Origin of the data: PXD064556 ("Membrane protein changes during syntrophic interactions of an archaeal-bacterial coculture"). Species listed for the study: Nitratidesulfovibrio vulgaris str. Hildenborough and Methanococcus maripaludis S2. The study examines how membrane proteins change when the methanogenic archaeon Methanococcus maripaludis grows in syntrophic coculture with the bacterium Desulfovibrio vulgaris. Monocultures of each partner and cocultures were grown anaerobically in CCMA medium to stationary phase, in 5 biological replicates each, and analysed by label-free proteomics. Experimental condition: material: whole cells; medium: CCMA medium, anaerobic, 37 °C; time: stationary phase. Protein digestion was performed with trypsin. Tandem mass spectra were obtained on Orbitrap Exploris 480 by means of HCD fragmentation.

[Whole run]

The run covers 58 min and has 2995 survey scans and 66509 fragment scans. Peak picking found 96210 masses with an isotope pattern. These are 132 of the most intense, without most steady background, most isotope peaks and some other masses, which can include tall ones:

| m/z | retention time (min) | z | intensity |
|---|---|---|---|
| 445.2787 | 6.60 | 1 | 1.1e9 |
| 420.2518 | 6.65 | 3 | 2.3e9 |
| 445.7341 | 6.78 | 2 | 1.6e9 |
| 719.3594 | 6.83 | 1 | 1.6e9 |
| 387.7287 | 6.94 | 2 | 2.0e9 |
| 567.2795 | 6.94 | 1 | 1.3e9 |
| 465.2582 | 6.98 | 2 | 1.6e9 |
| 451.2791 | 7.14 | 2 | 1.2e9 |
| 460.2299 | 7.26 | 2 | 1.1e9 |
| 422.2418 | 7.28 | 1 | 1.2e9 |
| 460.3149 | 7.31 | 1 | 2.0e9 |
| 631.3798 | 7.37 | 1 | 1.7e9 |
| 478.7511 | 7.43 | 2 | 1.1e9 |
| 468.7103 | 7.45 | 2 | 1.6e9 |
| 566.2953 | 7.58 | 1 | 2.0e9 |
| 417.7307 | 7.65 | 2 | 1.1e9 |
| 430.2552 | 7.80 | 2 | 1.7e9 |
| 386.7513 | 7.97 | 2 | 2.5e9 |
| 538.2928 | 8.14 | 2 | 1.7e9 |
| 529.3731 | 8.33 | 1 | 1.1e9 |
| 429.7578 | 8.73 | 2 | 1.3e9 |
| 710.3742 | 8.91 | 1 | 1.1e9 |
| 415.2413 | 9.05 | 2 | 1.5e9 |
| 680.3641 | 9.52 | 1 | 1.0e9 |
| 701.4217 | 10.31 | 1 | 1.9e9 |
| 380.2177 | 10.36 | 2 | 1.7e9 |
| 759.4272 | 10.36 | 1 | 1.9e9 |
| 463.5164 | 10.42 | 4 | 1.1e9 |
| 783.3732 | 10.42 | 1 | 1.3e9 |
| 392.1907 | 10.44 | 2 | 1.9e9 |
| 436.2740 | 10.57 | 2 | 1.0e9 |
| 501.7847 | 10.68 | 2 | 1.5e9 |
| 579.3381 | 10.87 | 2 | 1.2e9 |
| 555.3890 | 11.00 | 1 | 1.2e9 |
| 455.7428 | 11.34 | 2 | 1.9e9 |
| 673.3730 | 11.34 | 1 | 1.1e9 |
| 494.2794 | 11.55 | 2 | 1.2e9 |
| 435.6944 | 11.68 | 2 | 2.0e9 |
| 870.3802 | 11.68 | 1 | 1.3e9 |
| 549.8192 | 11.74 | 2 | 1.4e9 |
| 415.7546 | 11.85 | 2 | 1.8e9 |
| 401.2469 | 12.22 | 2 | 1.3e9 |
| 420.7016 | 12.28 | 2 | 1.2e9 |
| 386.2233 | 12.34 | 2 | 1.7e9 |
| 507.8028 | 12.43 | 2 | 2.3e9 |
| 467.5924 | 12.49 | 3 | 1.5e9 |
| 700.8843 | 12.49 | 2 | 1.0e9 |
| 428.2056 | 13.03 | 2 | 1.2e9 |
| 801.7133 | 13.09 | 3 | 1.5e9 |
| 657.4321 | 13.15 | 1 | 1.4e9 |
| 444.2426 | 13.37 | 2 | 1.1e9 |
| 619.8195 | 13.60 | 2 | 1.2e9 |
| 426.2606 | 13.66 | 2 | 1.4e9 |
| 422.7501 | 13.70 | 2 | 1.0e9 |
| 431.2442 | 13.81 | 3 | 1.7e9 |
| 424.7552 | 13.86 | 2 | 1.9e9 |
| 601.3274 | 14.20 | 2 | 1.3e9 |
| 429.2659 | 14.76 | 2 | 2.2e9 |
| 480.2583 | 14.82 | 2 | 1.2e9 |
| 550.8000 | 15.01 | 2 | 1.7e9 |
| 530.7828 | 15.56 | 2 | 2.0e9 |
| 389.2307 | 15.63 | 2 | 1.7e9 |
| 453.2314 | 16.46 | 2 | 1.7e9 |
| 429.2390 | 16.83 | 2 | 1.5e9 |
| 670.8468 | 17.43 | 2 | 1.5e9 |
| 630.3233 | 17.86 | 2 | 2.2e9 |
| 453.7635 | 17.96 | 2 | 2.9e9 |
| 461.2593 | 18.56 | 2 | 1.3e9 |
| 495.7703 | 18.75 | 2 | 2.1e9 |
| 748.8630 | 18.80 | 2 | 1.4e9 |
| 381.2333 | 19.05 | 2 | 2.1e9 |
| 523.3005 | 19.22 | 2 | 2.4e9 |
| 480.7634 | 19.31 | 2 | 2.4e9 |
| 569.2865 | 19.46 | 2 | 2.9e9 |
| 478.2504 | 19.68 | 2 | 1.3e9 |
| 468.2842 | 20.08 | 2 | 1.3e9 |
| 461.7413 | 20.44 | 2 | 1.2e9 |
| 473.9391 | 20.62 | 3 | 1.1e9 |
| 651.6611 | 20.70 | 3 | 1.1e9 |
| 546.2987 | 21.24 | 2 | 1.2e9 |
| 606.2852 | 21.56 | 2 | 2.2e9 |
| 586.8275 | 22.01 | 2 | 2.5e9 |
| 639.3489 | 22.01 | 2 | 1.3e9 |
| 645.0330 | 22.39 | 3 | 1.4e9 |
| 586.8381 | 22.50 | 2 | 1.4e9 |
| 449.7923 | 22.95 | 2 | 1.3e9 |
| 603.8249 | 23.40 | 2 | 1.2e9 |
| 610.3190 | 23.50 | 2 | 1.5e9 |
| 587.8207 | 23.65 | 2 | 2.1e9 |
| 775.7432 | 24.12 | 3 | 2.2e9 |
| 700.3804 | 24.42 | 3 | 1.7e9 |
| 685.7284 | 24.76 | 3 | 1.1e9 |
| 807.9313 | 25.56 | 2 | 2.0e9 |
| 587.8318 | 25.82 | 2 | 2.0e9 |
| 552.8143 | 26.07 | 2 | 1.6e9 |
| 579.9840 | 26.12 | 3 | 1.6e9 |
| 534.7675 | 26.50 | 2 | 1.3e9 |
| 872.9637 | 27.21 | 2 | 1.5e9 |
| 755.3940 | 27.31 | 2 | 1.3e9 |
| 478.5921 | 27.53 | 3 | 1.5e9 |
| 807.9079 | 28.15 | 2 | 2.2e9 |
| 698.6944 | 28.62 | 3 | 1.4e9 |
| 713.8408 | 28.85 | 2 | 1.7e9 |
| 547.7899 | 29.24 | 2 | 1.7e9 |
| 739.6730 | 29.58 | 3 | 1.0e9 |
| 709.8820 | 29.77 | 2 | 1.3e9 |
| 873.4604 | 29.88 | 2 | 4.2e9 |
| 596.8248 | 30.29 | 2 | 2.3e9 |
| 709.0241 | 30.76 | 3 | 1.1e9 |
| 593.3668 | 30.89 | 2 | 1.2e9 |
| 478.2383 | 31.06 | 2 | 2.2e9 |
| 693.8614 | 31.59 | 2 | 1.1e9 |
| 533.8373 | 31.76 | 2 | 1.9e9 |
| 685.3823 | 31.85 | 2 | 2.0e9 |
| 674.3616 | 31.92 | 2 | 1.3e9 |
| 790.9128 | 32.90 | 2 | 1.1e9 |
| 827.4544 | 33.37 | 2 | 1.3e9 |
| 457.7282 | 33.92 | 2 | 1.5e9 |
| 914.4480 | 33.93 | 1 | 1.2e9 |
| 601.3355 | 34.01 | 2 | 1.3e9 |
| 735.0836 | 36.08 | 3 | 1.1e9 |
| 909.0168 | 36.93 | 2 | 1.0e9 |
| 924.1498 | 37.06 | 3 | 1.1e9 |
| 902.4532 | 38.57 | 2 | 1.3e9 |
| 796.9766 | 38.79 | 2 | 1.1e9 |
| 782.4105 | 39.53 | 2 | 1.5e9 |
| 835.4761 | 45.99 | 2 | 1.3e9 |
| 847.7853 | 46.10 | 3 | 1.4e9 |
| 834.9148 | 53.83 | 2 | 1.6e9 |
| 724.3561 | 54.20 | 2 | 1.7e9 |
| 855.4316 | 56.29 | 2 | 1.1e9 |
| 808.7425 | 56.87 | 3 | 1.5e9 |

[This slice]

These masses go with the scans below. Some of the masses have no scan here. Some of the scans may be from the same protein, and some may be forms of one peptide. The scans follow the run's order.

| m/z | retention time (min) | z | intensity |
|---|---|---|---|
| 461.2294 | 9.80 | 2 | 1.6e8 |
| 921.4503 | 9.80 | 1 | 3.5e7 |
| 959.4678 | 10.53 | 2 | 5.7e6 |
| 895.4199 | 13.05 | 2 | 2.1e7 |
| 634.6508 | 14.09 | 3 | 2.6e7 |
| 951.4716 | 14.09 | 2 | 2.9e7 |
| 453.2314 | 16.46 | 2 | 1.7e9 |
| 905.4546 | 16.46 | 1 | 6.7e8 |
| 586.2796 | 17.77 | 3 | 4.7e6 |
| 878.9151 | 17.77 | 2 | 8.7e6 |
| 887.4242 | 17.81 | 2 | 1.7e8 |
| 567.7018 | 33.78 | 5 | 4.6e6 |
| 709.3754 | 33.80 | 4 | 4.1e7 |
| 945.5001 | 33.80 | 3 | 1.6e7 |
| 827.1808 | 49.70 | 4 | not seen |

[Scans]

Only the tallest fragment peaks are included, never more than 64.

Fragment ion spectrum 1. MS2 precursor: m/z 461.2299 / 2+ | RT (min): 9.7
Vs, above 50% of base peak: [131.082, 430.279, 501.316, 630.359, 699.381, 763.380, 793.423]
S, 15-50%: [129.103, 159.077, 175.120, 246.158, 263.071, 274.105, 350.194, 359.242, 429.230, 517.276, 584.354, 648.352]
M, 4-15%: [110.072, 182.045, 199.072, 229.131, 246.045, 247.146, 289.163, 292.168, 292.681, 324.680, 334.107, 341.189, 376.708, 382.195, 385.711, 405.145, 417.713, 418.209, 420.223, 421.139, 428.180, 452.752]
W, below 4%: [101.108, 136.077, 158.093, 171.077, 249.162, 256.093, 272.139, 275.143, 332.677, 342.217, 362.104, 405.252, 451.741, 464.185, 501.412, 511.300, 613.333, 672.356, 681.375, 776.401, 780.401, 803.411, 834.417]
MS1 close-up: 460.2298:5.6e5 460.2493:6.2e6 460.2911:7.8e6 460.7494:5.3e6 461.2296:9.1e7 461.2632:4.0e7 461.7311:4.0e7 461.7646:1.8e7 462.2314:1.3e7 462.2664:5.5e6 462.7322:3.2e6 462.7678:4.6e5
Annotation: {"y1+": 175.12, "y2+": 246.16, "y3+": 359.24, "y4+": 430.28, "y5+": 501.32, "y6+": 648.35, "y6++": 324.68, "y7+": 763.38, "y7++": 382.20, "y8+": 834.42, "y8++": 417.71, "b2+": 159.08, "b3+": 274.11, "b4+": 421.14, "y1-NH3+": 158.09, "y2-NH3+": 229.13, "y3-NH3+": 342.22, "y6-CH4SO+": 584.35, "y6-CH4SO++": 292.68, "y7-CH4SO+": 699.38, "y7-CH4SO++": 350.19, "y8-CH4SO++": 385.71, "b3-H2O+": 256.09, "b5-CH4SO+": 428.18, "a2+": 131.08, "parent-CH4SO++": 429.23, "DM(ox) internal": 263.07, "ADM(ox) internal": 334.11, "ADM(ox)A internal": 405.15}
Top hit: SADM(ox)AALAR (high, 99%)
Source protein: Peptidoglycan-associated lipoprotein (pal, Q726K3, Nitratidesulfovibrio vulgaris)
Apparently also in the isolation window: KYLVENR, 2+, precursor 461.26. Ions: y2+ 289.16, b2+ 292.17, b3+ 405.25, y3+ 418.21, y4+ 517.28, y5+ 630.36, y6+ 793.42

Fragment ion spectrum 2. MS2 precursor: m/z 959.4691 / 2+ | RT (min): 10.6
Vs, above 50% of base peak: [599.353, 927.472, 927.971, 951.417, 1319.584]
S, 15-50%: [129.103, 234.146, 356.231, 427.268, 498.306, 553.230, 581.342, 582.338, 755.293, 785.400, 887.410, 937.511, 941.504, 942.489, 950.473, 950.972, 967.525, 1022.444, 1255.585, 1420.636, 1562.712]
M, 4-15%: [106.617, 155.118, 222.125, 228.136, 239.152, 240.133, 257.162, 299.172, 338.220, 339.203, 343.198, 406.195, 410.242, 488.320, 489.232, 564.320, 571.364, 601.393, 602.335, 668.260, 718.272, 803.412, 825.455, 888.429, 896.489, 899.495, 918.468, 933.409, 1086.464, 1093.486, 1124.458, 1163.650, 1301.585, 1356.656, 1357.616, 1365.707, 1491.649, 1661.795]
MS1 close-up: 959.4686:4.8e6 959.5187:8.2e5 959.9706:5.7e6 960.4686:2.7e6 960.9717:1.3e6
Annotation: {"y2+": 234.15, "y4+": 406.20, "y5+": 553.23, "y6+": 668.26, "y7+": 755.29, "y9+": 951.42, "y10+": 1022.44, "y11+": 1093.49, "y13+": 1319.58, "y14+": 1420.64, "y16+": 1562.71, "b2+": 257.16, "b3+": 356.23, "b4+": 427.27, "b5+": 498.31, "b6+": 599.35, "b8+": 825.46, "b9+": 896.49, "b10+": 967.53, "b12+": 1163.65, "b14+": 1365.71, "y1-H2O+": 129.10, "y5-CH4SO+": 489.23, "y9-CH4SO+": 887.41, "y9-H2O+": 933.41, "y13-CH4SO+": 1255.59, "y13-H2O+": 1301.59, "b2-H2O+": 239.15, "b2-NH3+": 240.13, "b3-H2O+": 338.22, "b3-NH3+": 339.20, "b4-NH3+": 410.24, "b6-H2O+": 581.34, "parent-CH4SO++": 927.47, "parent-H2O++": 950.47, "QV internal": 228.14, "QVA internal": 299.17, "VAAT internal": 343.20, "parent-CH4SO++ isotope": 927.97, "parent-H2O++ isotope": 950.97}
Top hit: KQVAATPEAAPVSDM(ox)GDSK (high, 99%)
Source protein: Peptidoglycan-associated lipoprotein (pal, Q726K3, Nitratidesulfovibrio vulgaris)

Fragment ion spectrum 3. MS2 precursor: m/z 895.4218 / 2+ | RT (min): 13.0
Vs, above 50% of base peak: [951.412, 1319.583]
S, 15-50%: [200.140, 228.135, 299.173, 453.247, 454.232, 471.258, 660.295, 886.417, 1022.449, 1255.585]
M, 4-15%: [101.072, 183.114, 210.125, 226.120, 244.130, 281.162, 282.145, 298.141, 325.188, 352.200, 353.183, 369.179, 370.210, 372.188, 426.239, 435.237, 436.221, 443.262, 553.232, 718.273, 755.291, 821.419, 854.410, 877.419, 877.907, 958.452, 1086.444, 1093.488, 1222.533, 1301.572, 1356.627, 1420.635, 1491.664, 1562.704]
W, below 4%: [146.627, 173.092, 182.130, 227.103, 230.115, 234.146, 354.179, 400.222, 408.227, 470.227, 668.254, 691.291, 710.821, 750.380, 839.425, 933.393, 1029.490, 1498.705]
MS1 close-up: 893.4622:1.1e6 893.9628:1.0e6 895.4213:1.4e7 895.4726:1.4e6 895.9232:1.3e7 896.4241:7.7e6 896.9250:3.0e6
Compared with scan 2, the neutral mass is about 128.09 Da lighter. Recurring here: scan 2's y6+, y7+, y9+, y10+, y11+, y13+, y14+ and y16+. Shifted by that mass: that scan's b3+ to 228.14 (b2+ here), b4+ to 299.17 (b3+ here), b5+ to 370.21 (b4+ here), b6+ to 471.26 (b5+ here), b10+ to 839.43 (b9+ here).
Annotation: {"y2+": 234.15, "y5+": 553.23, "y6+": 668.25, "y7+": 755.29, "y9+": 951.41, "y10+": 1022.45, "y11+": 1093.49, "y12+": 1222.53, "y13+": 1319.58, "y13++": 660.30, "y14+": 1420.64, "y14++": 710.82, "y15+": 1491.66, "y16+": 1562.70, "b2+": 228.14, "b3+": 299.17, "b4+": 370.21, "b5+": 471.26, "b9+": 839.43, "y7-CH4SO+": 691.29, "y9-H2O+": 933.39, "y10-CH4SO+": 958.45, "y11-CH4SO+": 1029.49, "y13-CH4SO+": 1255.59, "y13-H2O+": 1301.57, "y14-CH4SO+": 1356.63, "y16-CH4SO+": 1498.71, "b2-H2O+": 210.13, "b3-H2O+": 281.16, "b3-NH3+": 282.15, "b4-H2O+": 352.20, "b4-NH3+": 353.18, "b5-H2O+": 453.25, "b5-NH3+": 454.23, "b8-H2O+": 750.38, "b9-H2O+": 821.42, "a1+": 101.07, "a2+": 200.14, "a5+": 443.26, "parent-H2O++": 886.42, "AT internal": 173.09, "AAT-H2O internal": 226.12, "PE internal": 227.10, "AAT internal": 244.13, "PEA internal": 298.14, "PEAA internal": 369.18}
Top hit: QVAATPEAAPVSDM(ox)GDSK (high, 99%)
Source protein: Peptidoglycan-associated lipoprotein (pal, Q726K3, Nitratidesulfovibrio vulgaris)

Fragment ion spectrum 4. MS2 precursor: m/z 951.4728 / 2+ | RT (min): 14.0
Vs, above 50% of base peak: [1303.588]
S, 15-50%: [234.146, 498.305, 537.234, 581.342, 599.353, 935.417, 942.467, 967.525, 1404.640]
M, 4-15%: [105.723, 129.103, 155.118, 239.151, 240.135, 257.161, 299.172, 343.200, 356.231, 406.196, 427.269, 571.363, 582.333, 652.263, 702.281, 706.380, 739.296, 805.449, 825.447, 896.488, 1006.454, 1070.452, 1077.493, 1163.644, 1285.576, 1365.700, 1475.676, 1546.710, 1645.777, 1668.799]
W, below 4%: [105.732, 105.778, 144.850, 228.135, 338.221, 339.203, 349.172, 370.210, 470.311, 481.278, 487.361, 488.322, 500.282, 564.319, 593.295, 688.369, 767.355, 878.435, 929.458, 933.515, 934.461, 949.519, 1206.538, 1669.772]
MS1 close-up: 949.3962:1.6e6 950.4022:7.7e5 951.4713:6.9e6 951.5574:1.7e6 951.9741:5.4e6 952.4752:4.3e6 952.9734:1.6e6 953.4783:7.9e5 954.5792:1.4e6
Relative to scan 2, this peptide measures about 15.99 Da lighter. Recurring here: scan 2's b6+, b8+, b9+, b10+, b12+, b14+, y2+ and y4+. Moved by the same mass: scan 2's y5+ to 537.23, y6+ to 652.26, y7+ to 739.30, y9+ to 935.42, y10+ to 1006.45.
Annotation: {"y2+": 234.15, "y3+": 349.17, "y4+": 406.20, "y5+": 537.23, "y6+": 652.26, "y7+": 739.30, "y9+": 935.42, "y10+": 1006.45, "y11+": 1077.49, "y12+": 1206.54, "y13+": 1303.59, "y14+": 1404.64, "y15+": 1475.68, "y16+": 1546.71, "y17+": 1645.78, "b2+": 257.16, "b3+": 356.23, "b4+": 427.27, "b5+": 498.31, "b6+": 599.35, "b8+": 825.45, "b9+": 896.49, "b10+": 967.53, "b12+": 1163.64, "b12++": 582.33, "b14+": 1365.70, "b17+": 1668.80, "y1-H2O+": 129.10, "y13-H2O+": 1285.58, "b2-H2O+": 239.15, "b2-NH3+": 240.14, "b3-H2O+": 338.22, "b3-NH3+": 339.20, "b5-NH3+": 481.28, "b6-H2O+": 581.34, "b10-H2O+": 949.52, "a5+": 470.31, "parent-H2O++": 942.47, "QV internal": 228.14, "QVA internal": 299.17, "VAAT internal": 343.20, "QVAA internal": 370.21}
Top hit: KQVAATPEAAPVSDMGDSK (high, 99%)
Source protein: Peptidoglycan-associated lipoprotein (pal, Q726K3, Nitratidesulfovibrio vulgaris)

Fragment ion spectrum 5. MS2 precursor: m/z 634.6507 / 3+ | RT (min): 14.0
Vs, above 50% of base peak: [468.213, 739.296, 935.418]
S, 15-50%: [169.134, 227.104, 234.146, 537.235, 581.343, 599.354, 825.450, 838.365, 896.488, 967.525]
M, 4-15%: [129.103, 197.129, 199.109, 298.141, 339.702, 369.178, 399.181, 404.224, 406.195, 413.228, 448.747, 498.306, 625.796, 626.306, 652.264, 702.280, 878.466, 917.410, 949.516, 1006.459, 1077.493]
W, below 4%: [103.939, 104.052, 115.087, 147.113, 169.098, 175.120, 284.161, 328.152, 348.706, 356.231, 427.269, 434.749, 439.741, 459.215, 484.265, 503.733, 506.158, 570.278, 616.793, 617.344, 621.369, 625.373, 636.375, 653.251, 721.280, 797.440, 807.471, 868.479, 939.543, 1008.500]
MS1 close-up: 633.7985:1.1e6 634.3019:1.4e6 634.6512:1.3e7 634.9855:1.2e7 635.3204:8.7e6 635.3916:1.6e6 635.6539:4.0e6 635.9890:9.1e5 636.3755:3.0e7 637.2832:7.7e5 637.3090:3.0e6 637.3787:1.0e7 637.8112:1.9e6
Same neutral mass as scan 4, in a different charge state and at about the same time. The peaks in common include that scan's y2+, y4+, y5+, y6+, y7+, y9+, y10+ and y11+.
Annotation: {"y1+": 147.11, "y2+": 234.15, "y4+": 406.20, "y5+": 537.24, "y6+": 652.26, "y7+": 739.30, "y8+": 838.37, "y9+": 935.42, "y9++": 468.21, "y10+": 1006.46, "y10++": 503.73, "y11+": 1077.49, "b3+": 356.23, "b4+": 427.27, "b5+": 498.31, "b6+": 599.35, "b7++": 348.71, "b8+": 825.45, "b8++": 413.23, "b9+": 896.49, "b9++": 448.75, "b10+": 967.53, "b10++": 484.27, "y1-H2O+": 129.10, "y7-H2O+": 721.28, "y9-H2O+": 917.41, "b6-H2O+": 581.34, "b7-H2O++": 339.70, "b8-H2O++": 404.22, "b9-H2O++": 439.74, "b10-H2O+": 949.52, "AP internal": 169.10, "PV-CO internal": 169.13, "PV internal": 197.13, "TP internal": 199.11, "PE internal": 227.10, "PVS internal": 284.16, "PEA internal": 298.14, "TPE internal": 328.15, "PEAA internal": 369.18, "Imm-M": 104.05}
Top hit: KQVAATPEAAPVSDMGDSK (high, 99%)
Source protein: Peptidoglycan-associated lipoprotein (pal, Q726K3, Nitratidesulfovibrio vulgaris)

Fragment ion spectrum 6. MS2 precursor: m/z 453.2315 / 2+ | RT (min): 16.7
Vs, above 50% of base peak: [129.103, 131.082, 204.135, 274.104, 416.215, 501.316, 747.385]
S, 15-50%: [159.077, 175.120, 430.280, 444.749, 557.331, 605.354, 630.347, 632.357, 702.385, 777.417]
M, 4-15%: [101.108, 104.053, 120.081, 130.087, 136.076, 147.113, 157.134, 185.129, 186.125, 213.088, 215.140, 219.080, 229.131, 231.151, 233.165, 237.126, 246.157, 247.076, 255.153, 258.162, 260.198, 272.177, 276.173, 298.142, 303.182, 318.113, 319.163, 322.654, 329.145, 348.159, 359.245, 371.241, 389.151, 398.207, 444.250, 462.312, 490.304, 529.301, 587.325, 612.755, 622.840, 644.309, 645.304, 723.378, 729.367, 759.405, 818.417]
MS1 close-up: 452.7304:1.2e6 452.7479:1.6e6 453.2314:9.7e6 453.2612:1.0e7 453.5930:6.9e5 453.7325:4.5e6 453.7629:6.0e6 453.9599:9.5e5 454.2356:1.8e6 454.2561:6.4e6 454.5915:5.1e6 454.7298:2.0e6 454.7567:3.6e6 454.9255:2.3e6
Compared with scan 1, the neutral mass is about 16.00 Da lighter. Shared peaks include scan 1's b2+, b3+, y1+, y2+, y3+, y4+ and y5+. Shifted by that mass: that scan's y6+ to 632.36, y7+ to 747.39, y8+ to 818.42.
Annotation: {"y1+": 175.12, "y2+": 246.16, "y3+": 359.25, "y4+": 430.28, "y5+": 501.32, "y6+": 632.36, "y7+": 747.39, "y8+": 818.42, "b2+": 159.08, "b3+": 274.10, "y2-NH3+": 229.13, "y7-H2O+": 729.37, "a2+": 131.08, "AL-CO internal": 157.13, "AL internal": 185.13, "DM-CO internal": 219.08, "DM internal": 247.08, "ADM internal": 318.11, "ADMA internal": 389.15, "Imm-M": 104.05}
Top hit: SADMAALAR (high, 99%)
Source protein: Peptidoglycan-associated lipoprotein (pal, Q726K3, Nitratidesulfovibrio vulgaris)

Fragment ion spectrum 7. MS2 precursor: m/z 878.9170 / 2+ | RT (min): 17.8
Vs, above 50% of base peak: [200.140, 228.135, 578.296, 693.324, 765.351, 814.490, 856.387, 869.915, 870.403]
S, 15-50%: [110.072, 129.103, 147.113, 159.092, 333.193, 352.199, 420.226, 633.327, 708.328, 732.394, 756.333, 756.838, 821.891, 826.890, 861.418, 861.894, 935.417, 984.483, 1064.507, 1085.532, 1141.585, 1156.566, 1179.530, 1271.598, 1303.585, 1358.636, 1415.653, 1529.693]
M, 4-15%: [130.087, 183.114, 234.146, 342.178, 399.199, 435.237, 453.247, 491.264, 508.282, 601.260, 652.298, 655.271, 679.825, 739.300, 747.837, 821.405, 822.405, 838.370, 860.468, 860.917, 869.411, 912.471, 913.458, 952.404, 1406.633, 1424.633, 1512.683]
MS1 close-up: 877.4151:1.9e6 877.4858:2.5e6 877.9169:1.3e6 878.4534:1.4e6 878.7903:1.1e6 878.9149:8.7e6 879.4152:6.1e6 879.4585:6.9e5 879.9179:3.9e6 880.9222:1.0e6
Relative to scan 5, this peptide measures about 145.11 Da lighter. Shared peaks include scan 5's y1+, y2+, y7+, y8+ and y9+. Moved by the same mass: scan 5's b10+ to 822.41 (b9+ here).
Annotation: {"y1+": 147.11, "y2+": 234.15, "y7+": 739.30, "y8+": 838.37, "y9+": 935.42, "y13+": 1303.59, "y13++": 652.30, "b9+": 822.41, "y1-H2O+": 129.10, "y1-NH3+": 130.09, "y16-NH3+": 1529.69, "y16-NH3++": 765.35, "a2+": 183.11, "parent-NH3++": 870.40}
Top hit: (pyro)-QVAATPEAAPVSDMGDSK (fairly high, 90%)
Source protein: Peptidoglycan-associated lipoprotein (pal, Q726K3, Nitratidesulfovibrio vulgaris)
Apparently also in the isolation window: NLNGSDATKYNSASWK, 2+, precursor 878.42. Ions: b2+ 228.14, y2+ 333.19, b3+ 342.18, b4+ 399.20, y3+ 420.23, y4+ 491.26, y5+ 578.30, b6+ 601.26, b10+ 1064.51

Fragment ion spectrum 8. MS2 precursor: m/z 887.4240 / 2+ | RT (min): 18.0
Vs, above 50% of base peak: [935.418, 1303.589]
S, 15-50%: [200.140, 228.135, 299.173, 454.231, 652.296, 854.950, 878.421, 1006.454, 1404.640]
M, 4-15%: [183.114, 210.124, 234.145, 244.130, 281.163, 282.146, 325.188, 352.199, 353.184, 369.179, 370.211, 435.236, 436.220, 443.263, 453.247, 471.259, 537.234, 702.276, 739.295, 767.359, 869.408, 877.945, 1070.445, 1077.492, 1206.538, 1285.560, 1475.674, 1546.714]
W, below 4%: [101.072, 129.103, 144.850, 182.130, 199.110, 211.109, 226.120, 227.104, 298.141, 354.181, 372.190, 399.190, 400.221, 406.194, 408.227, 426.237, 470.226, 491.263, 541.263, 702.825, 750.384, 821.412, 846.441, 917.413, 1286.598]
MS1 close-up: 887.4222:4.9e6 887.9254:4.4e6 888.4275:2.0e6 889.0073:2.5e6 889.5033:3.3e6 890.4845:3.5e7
Compared with scan 3, the neutral mass is about 16.00 Da lighter. Shared peaks include that scan's b2+, b3+, b4+, b5+ and y2+. Moved by the same mass: that scan's y5+ to 537.23, y7+ to 739.30, y9+ to 935.42, y10+ to 1006.45, y11+ to 1077.49.
Annotation: {"y2+": 234.15, "y4+": 406.19, "y5+": 537.23, "y7+": 739.30, "y9+": 935.42, "y10+": 1006.45, "y11+": 1077.49, "y12+": 1206.54, "y13+": 1303.59, "y13++": 652.30, "y14+": 1404.64, "y14++": 702.83, "y15+": 1475.67, "y16+": 1546.71, "b2+": 228.14, "b3+": 299.17, "b4+": 370.21, "b5+": 471.26, "y1-H2O+": 129.10, "y9-H2O+": 917.41, "b2-H2O+": 210.12, "b2-NH3+": 211.11, "b3-H2O+": 281.16, "b3-NH3+": 282.15, "b4-H2O+": 352.20, "b4-NH3+": 353.18, "b5-H2O+": 453.25, "b5-NH3+": 454.23, "b8-H2O+": 750.38, "b9-H2O+": 821.41, "a1+": 101.07, "a2+": 200.14, "a5+": 443.26, "parent-H2O++": 878.42, "TP internal": 199.11, "AAT-H2O internal": 226.12, "PE internal": 227.10, "AAT internal": 244.13, "PEA internal": 298.14, "PEAA internal": 369.18, "ATPE internal": 399.19}
Top hit: QVAATPEAAPVSDMGDSK (high, 99%)
Source protein: Peptidoglycan-associated lipoprotein (pal, Q726K3, Nitratidesulfovibrio vulgaris)

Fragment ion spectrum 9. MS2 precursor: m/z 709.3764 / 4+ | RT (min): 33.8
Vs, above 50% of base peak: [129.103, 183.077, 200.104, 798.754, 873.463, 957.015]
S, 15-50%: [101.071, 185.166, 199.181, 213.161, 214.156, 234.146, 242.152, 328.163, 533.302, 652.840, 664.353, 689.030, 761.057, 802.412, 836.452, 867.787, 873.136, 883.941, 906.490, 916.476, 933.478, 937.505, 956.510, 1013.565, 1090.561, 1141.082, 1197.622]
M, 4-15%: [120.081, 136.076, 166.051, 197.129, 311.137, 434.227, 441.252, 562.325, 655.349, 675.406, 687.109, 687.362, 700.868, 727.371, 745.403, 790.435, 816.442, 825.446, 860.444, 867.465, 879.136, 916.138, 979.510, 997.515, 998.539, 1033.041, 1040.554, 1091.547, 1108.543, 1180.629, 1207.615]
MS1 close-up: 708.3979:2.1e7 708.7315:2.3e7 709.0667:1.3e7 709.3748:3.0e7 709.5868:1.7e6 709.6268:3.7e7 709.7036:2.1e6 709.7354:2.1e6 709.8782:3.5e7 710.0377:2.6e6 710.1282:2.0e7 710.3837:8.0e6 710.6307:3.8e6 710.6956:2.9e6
Annotation: {"y2+": 234.15, "y4+": 434.23, "y5+": 562.33, "y6+": 675.41, "y7+": 790.44, "y8+": 937.51, "y9++": 533.30, "y10+": 1180.63, "y11++": 664.35, "y13++": 802.41, "y14++": 883.94, "y15++": 933.48, "y16++": 997.52, "y17++": 1033.04, "y17+++": 689.03, "y18++": 1090.56, "y18+++": 727.37, "y19++": 1141.08, "y19+++": 761.06, "y20++": 1197.62, "y20+++": 798.75, "y21+++": 836.45, "y22+++": 879.14, "b2+": 200.10, "b3+": 328.16, "b4+": 441.25, "b22+++": 867.79, "y1-H2O+": 129.10, "y11-H2O++": 655.35, "b2-NH3+": 183.08, "b3-NH3+": 311.14, "b13-H2O++": 745.40, "QI-CO internal": 214.16, "QI internal": 242.15, "Imm-Q": 101.07, "Imm-F": 120.08, "Imm-Y": 136.08}
Top hit: AQQIITDAKVYFEFDKFDLKAESK (high, 99%)
Source protein: Peptidoglycan-associated lipoprotein (pal, Q726K3, Nitratidesulfovibrio vulgaris)

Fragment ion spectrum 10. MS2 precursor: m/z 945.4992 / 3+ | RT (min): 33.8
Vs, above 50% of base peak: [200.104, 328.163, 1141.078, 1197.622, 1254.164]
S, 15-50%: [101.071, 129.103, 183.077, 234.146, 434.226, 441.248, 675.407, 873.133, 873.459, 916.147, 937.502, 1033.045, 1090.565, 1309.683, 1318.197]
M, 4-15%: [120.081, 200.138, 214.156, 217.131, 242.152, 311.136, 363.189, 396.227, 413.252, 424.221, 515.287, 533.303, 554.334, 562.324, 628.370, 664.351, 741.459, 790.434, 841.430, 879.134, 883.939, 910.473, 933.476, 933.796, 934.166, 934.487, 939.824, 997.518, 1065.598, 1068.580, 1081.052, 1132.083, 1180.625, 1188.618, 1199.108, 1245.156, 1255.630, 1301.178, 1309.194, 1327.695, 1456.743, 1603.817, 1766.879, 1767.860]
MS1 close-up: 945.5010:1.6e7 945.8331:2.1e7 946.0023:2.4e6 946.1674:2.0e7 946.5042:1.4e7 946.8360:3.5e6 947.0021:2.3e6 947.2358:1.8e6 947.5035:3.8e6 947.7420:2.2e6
The same neutral mass as scan 9, at another charge and at about the same time. The peaks in common include scan 9's y11++, y14++, y15++, y16++, y17++, y19++, y20++ and y22+++.
Annotation: {"y2+": 234.15, "y3+": 363.19, "y4+": 434.23, "y5+": 562.32, "y6+": 675.41, "y7+": 790.43, "y8+": 937.50, "y9+": 1065.60, "y9++": 533.30, "y10+": 1180.63, "y11+": 1327.70, "y11++": 664.35, "y12+": 1456.74, "y13+": 1603.82, "y14+": 1766.88, "y14++": 883.94, "y15++": 933.48, "y16++": 997.52, "y17++": 1033.05, "y19++": 1141.08, "y20++": 1197.62, "y21++": 1254.16, "y22++": 1318.20, "y22+++": 879.13, "b2+": 200.10, "b3+": 328.16, "b4+": 441.25, "b5+": 554.33, "b22++": 1301.18, "y1-H2O+": 129.10, "y11-H2O+": 1309.68, "y19-H2O++": 1132.08, "y20-H2O++": 1188.62, "y21-H2O++": 1245.16, "y22-H2O++": 1309.19, "b2-NH3+": 183.08, "b3-NH3+": 311.14, "b4-NH3+": 424.22, "a4+": 413.25, "parent-NH3+++": 939.82, "QI-CO internal": 214.16, "QI internal": 242.15, "Imm-Q": 101.07, "Imm-F": 120.08}
Top hit: AQQIITDAKVYFEFDKFDLKAESK (high, 99%)
Source protein: Peptidoglycan-associated lipoprotein (pal, Q726K3, Nitratidesulfovibrio vulgaris)

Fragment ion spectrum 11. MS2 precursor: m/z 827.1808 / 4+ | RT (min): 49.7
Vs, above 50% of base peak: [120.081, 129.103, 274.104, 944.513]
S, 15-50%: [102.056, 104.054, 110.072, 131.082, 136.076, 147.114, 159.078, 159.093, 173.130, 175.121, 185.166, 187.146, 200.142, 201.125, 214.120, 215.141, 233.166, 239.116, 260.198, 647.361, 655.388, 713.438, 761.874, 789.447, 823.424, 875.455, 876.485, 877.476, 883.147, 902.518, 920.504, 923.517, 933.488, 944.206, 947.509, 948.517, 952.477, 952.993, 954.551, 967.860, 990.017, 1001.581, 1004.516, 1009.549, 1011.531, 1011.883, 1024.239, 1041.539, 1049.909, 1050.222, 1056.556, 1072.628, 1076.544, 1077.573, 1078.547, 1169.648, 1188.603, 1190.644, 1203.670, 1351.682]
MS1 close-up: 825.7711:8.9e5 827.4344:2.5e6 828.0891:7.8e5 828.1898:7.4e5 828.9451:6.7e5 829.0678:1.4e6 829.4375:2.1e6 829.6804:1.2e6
Annotation: {"y1+": 147.11, "y2+": 260.20, "y8+": 1041.54, "y9+": 1188.60, "y16++": 990.02, "y23+++": 920.50, "y25+++": 967.86, "y26+++": 1011.53, "b2+": 159.08, "b3+": 274.10, "y1-H2O+": 129.10, "a2+": 131.08, "Imm-E": 102.06, "Imm-M": 104.05, "Imm-F": 120.08, "Imm-Y": 136.08}
Top hit: SADMAALARAQQIITDAKVYFEFDKFDLK (fairly high, 90%)
Source protein: Peptidoglycan-associated lipoprotein (pal, Q726K3, Nitratidesulfovibrio vulgaris)

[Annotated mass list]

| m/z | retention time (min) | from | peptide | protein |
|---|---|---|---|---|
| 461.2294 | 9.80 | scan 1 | SADM(ox)AALAR | pal |
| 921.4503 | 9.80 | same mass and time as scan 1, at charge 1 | SADM(ox)AALAR | pal |
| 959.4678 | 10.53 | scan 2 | KQVAATPEAAPVSDM(ox)GDSK | pal |
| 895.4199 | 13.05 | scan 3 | QVAATPEAAPVSDM(ox)GDSK | pal |
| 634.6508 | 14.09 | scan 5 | KQVAATPEAAPVSDMGDSK | pal |
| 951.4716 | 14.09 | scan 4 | KQVAATPEAAPVSDMGDSK | pal |
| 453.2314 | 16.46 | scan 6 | SADMAALAR | pal |
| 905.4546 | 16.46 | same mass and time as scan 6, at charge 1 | SADMAALAR | pal |
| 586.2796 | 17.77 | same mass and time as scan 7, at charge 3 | (pyro)-QVAATPEAAPVSDMGDSK | pal |
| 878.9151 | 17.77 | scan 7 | (pyro)-QVAATPEAAPVSDMGDSK | pal |
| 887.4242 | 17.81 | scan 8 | QVAATPEAAPVSDMGDSK | pal |
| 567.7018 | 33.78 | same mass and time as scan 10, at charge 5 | AQQIITDAKVYFEFDKFDLKAESK | pal |
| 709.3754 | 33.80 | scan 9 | AQQIITDAKVYFEFDKFDLKAESK | pal |
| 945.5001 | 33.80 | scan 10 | AQQIITDAKVYFEFDKFDLKAESK | pal |
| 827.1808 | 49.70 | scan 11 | SADMAALARAQQIITDAKVYFEFDKFDLK | pal |

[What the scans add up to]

- Scans 1, 2, 3, 4, 5, 6, 7, 8, 9, 10 and 11: 5 peptides of Peptidoglycan-associated lipoprotein (pal, Q726K3, Nitratidesulfovibrio vulgaris). These scans cover residues 26-77 of its 167 residues.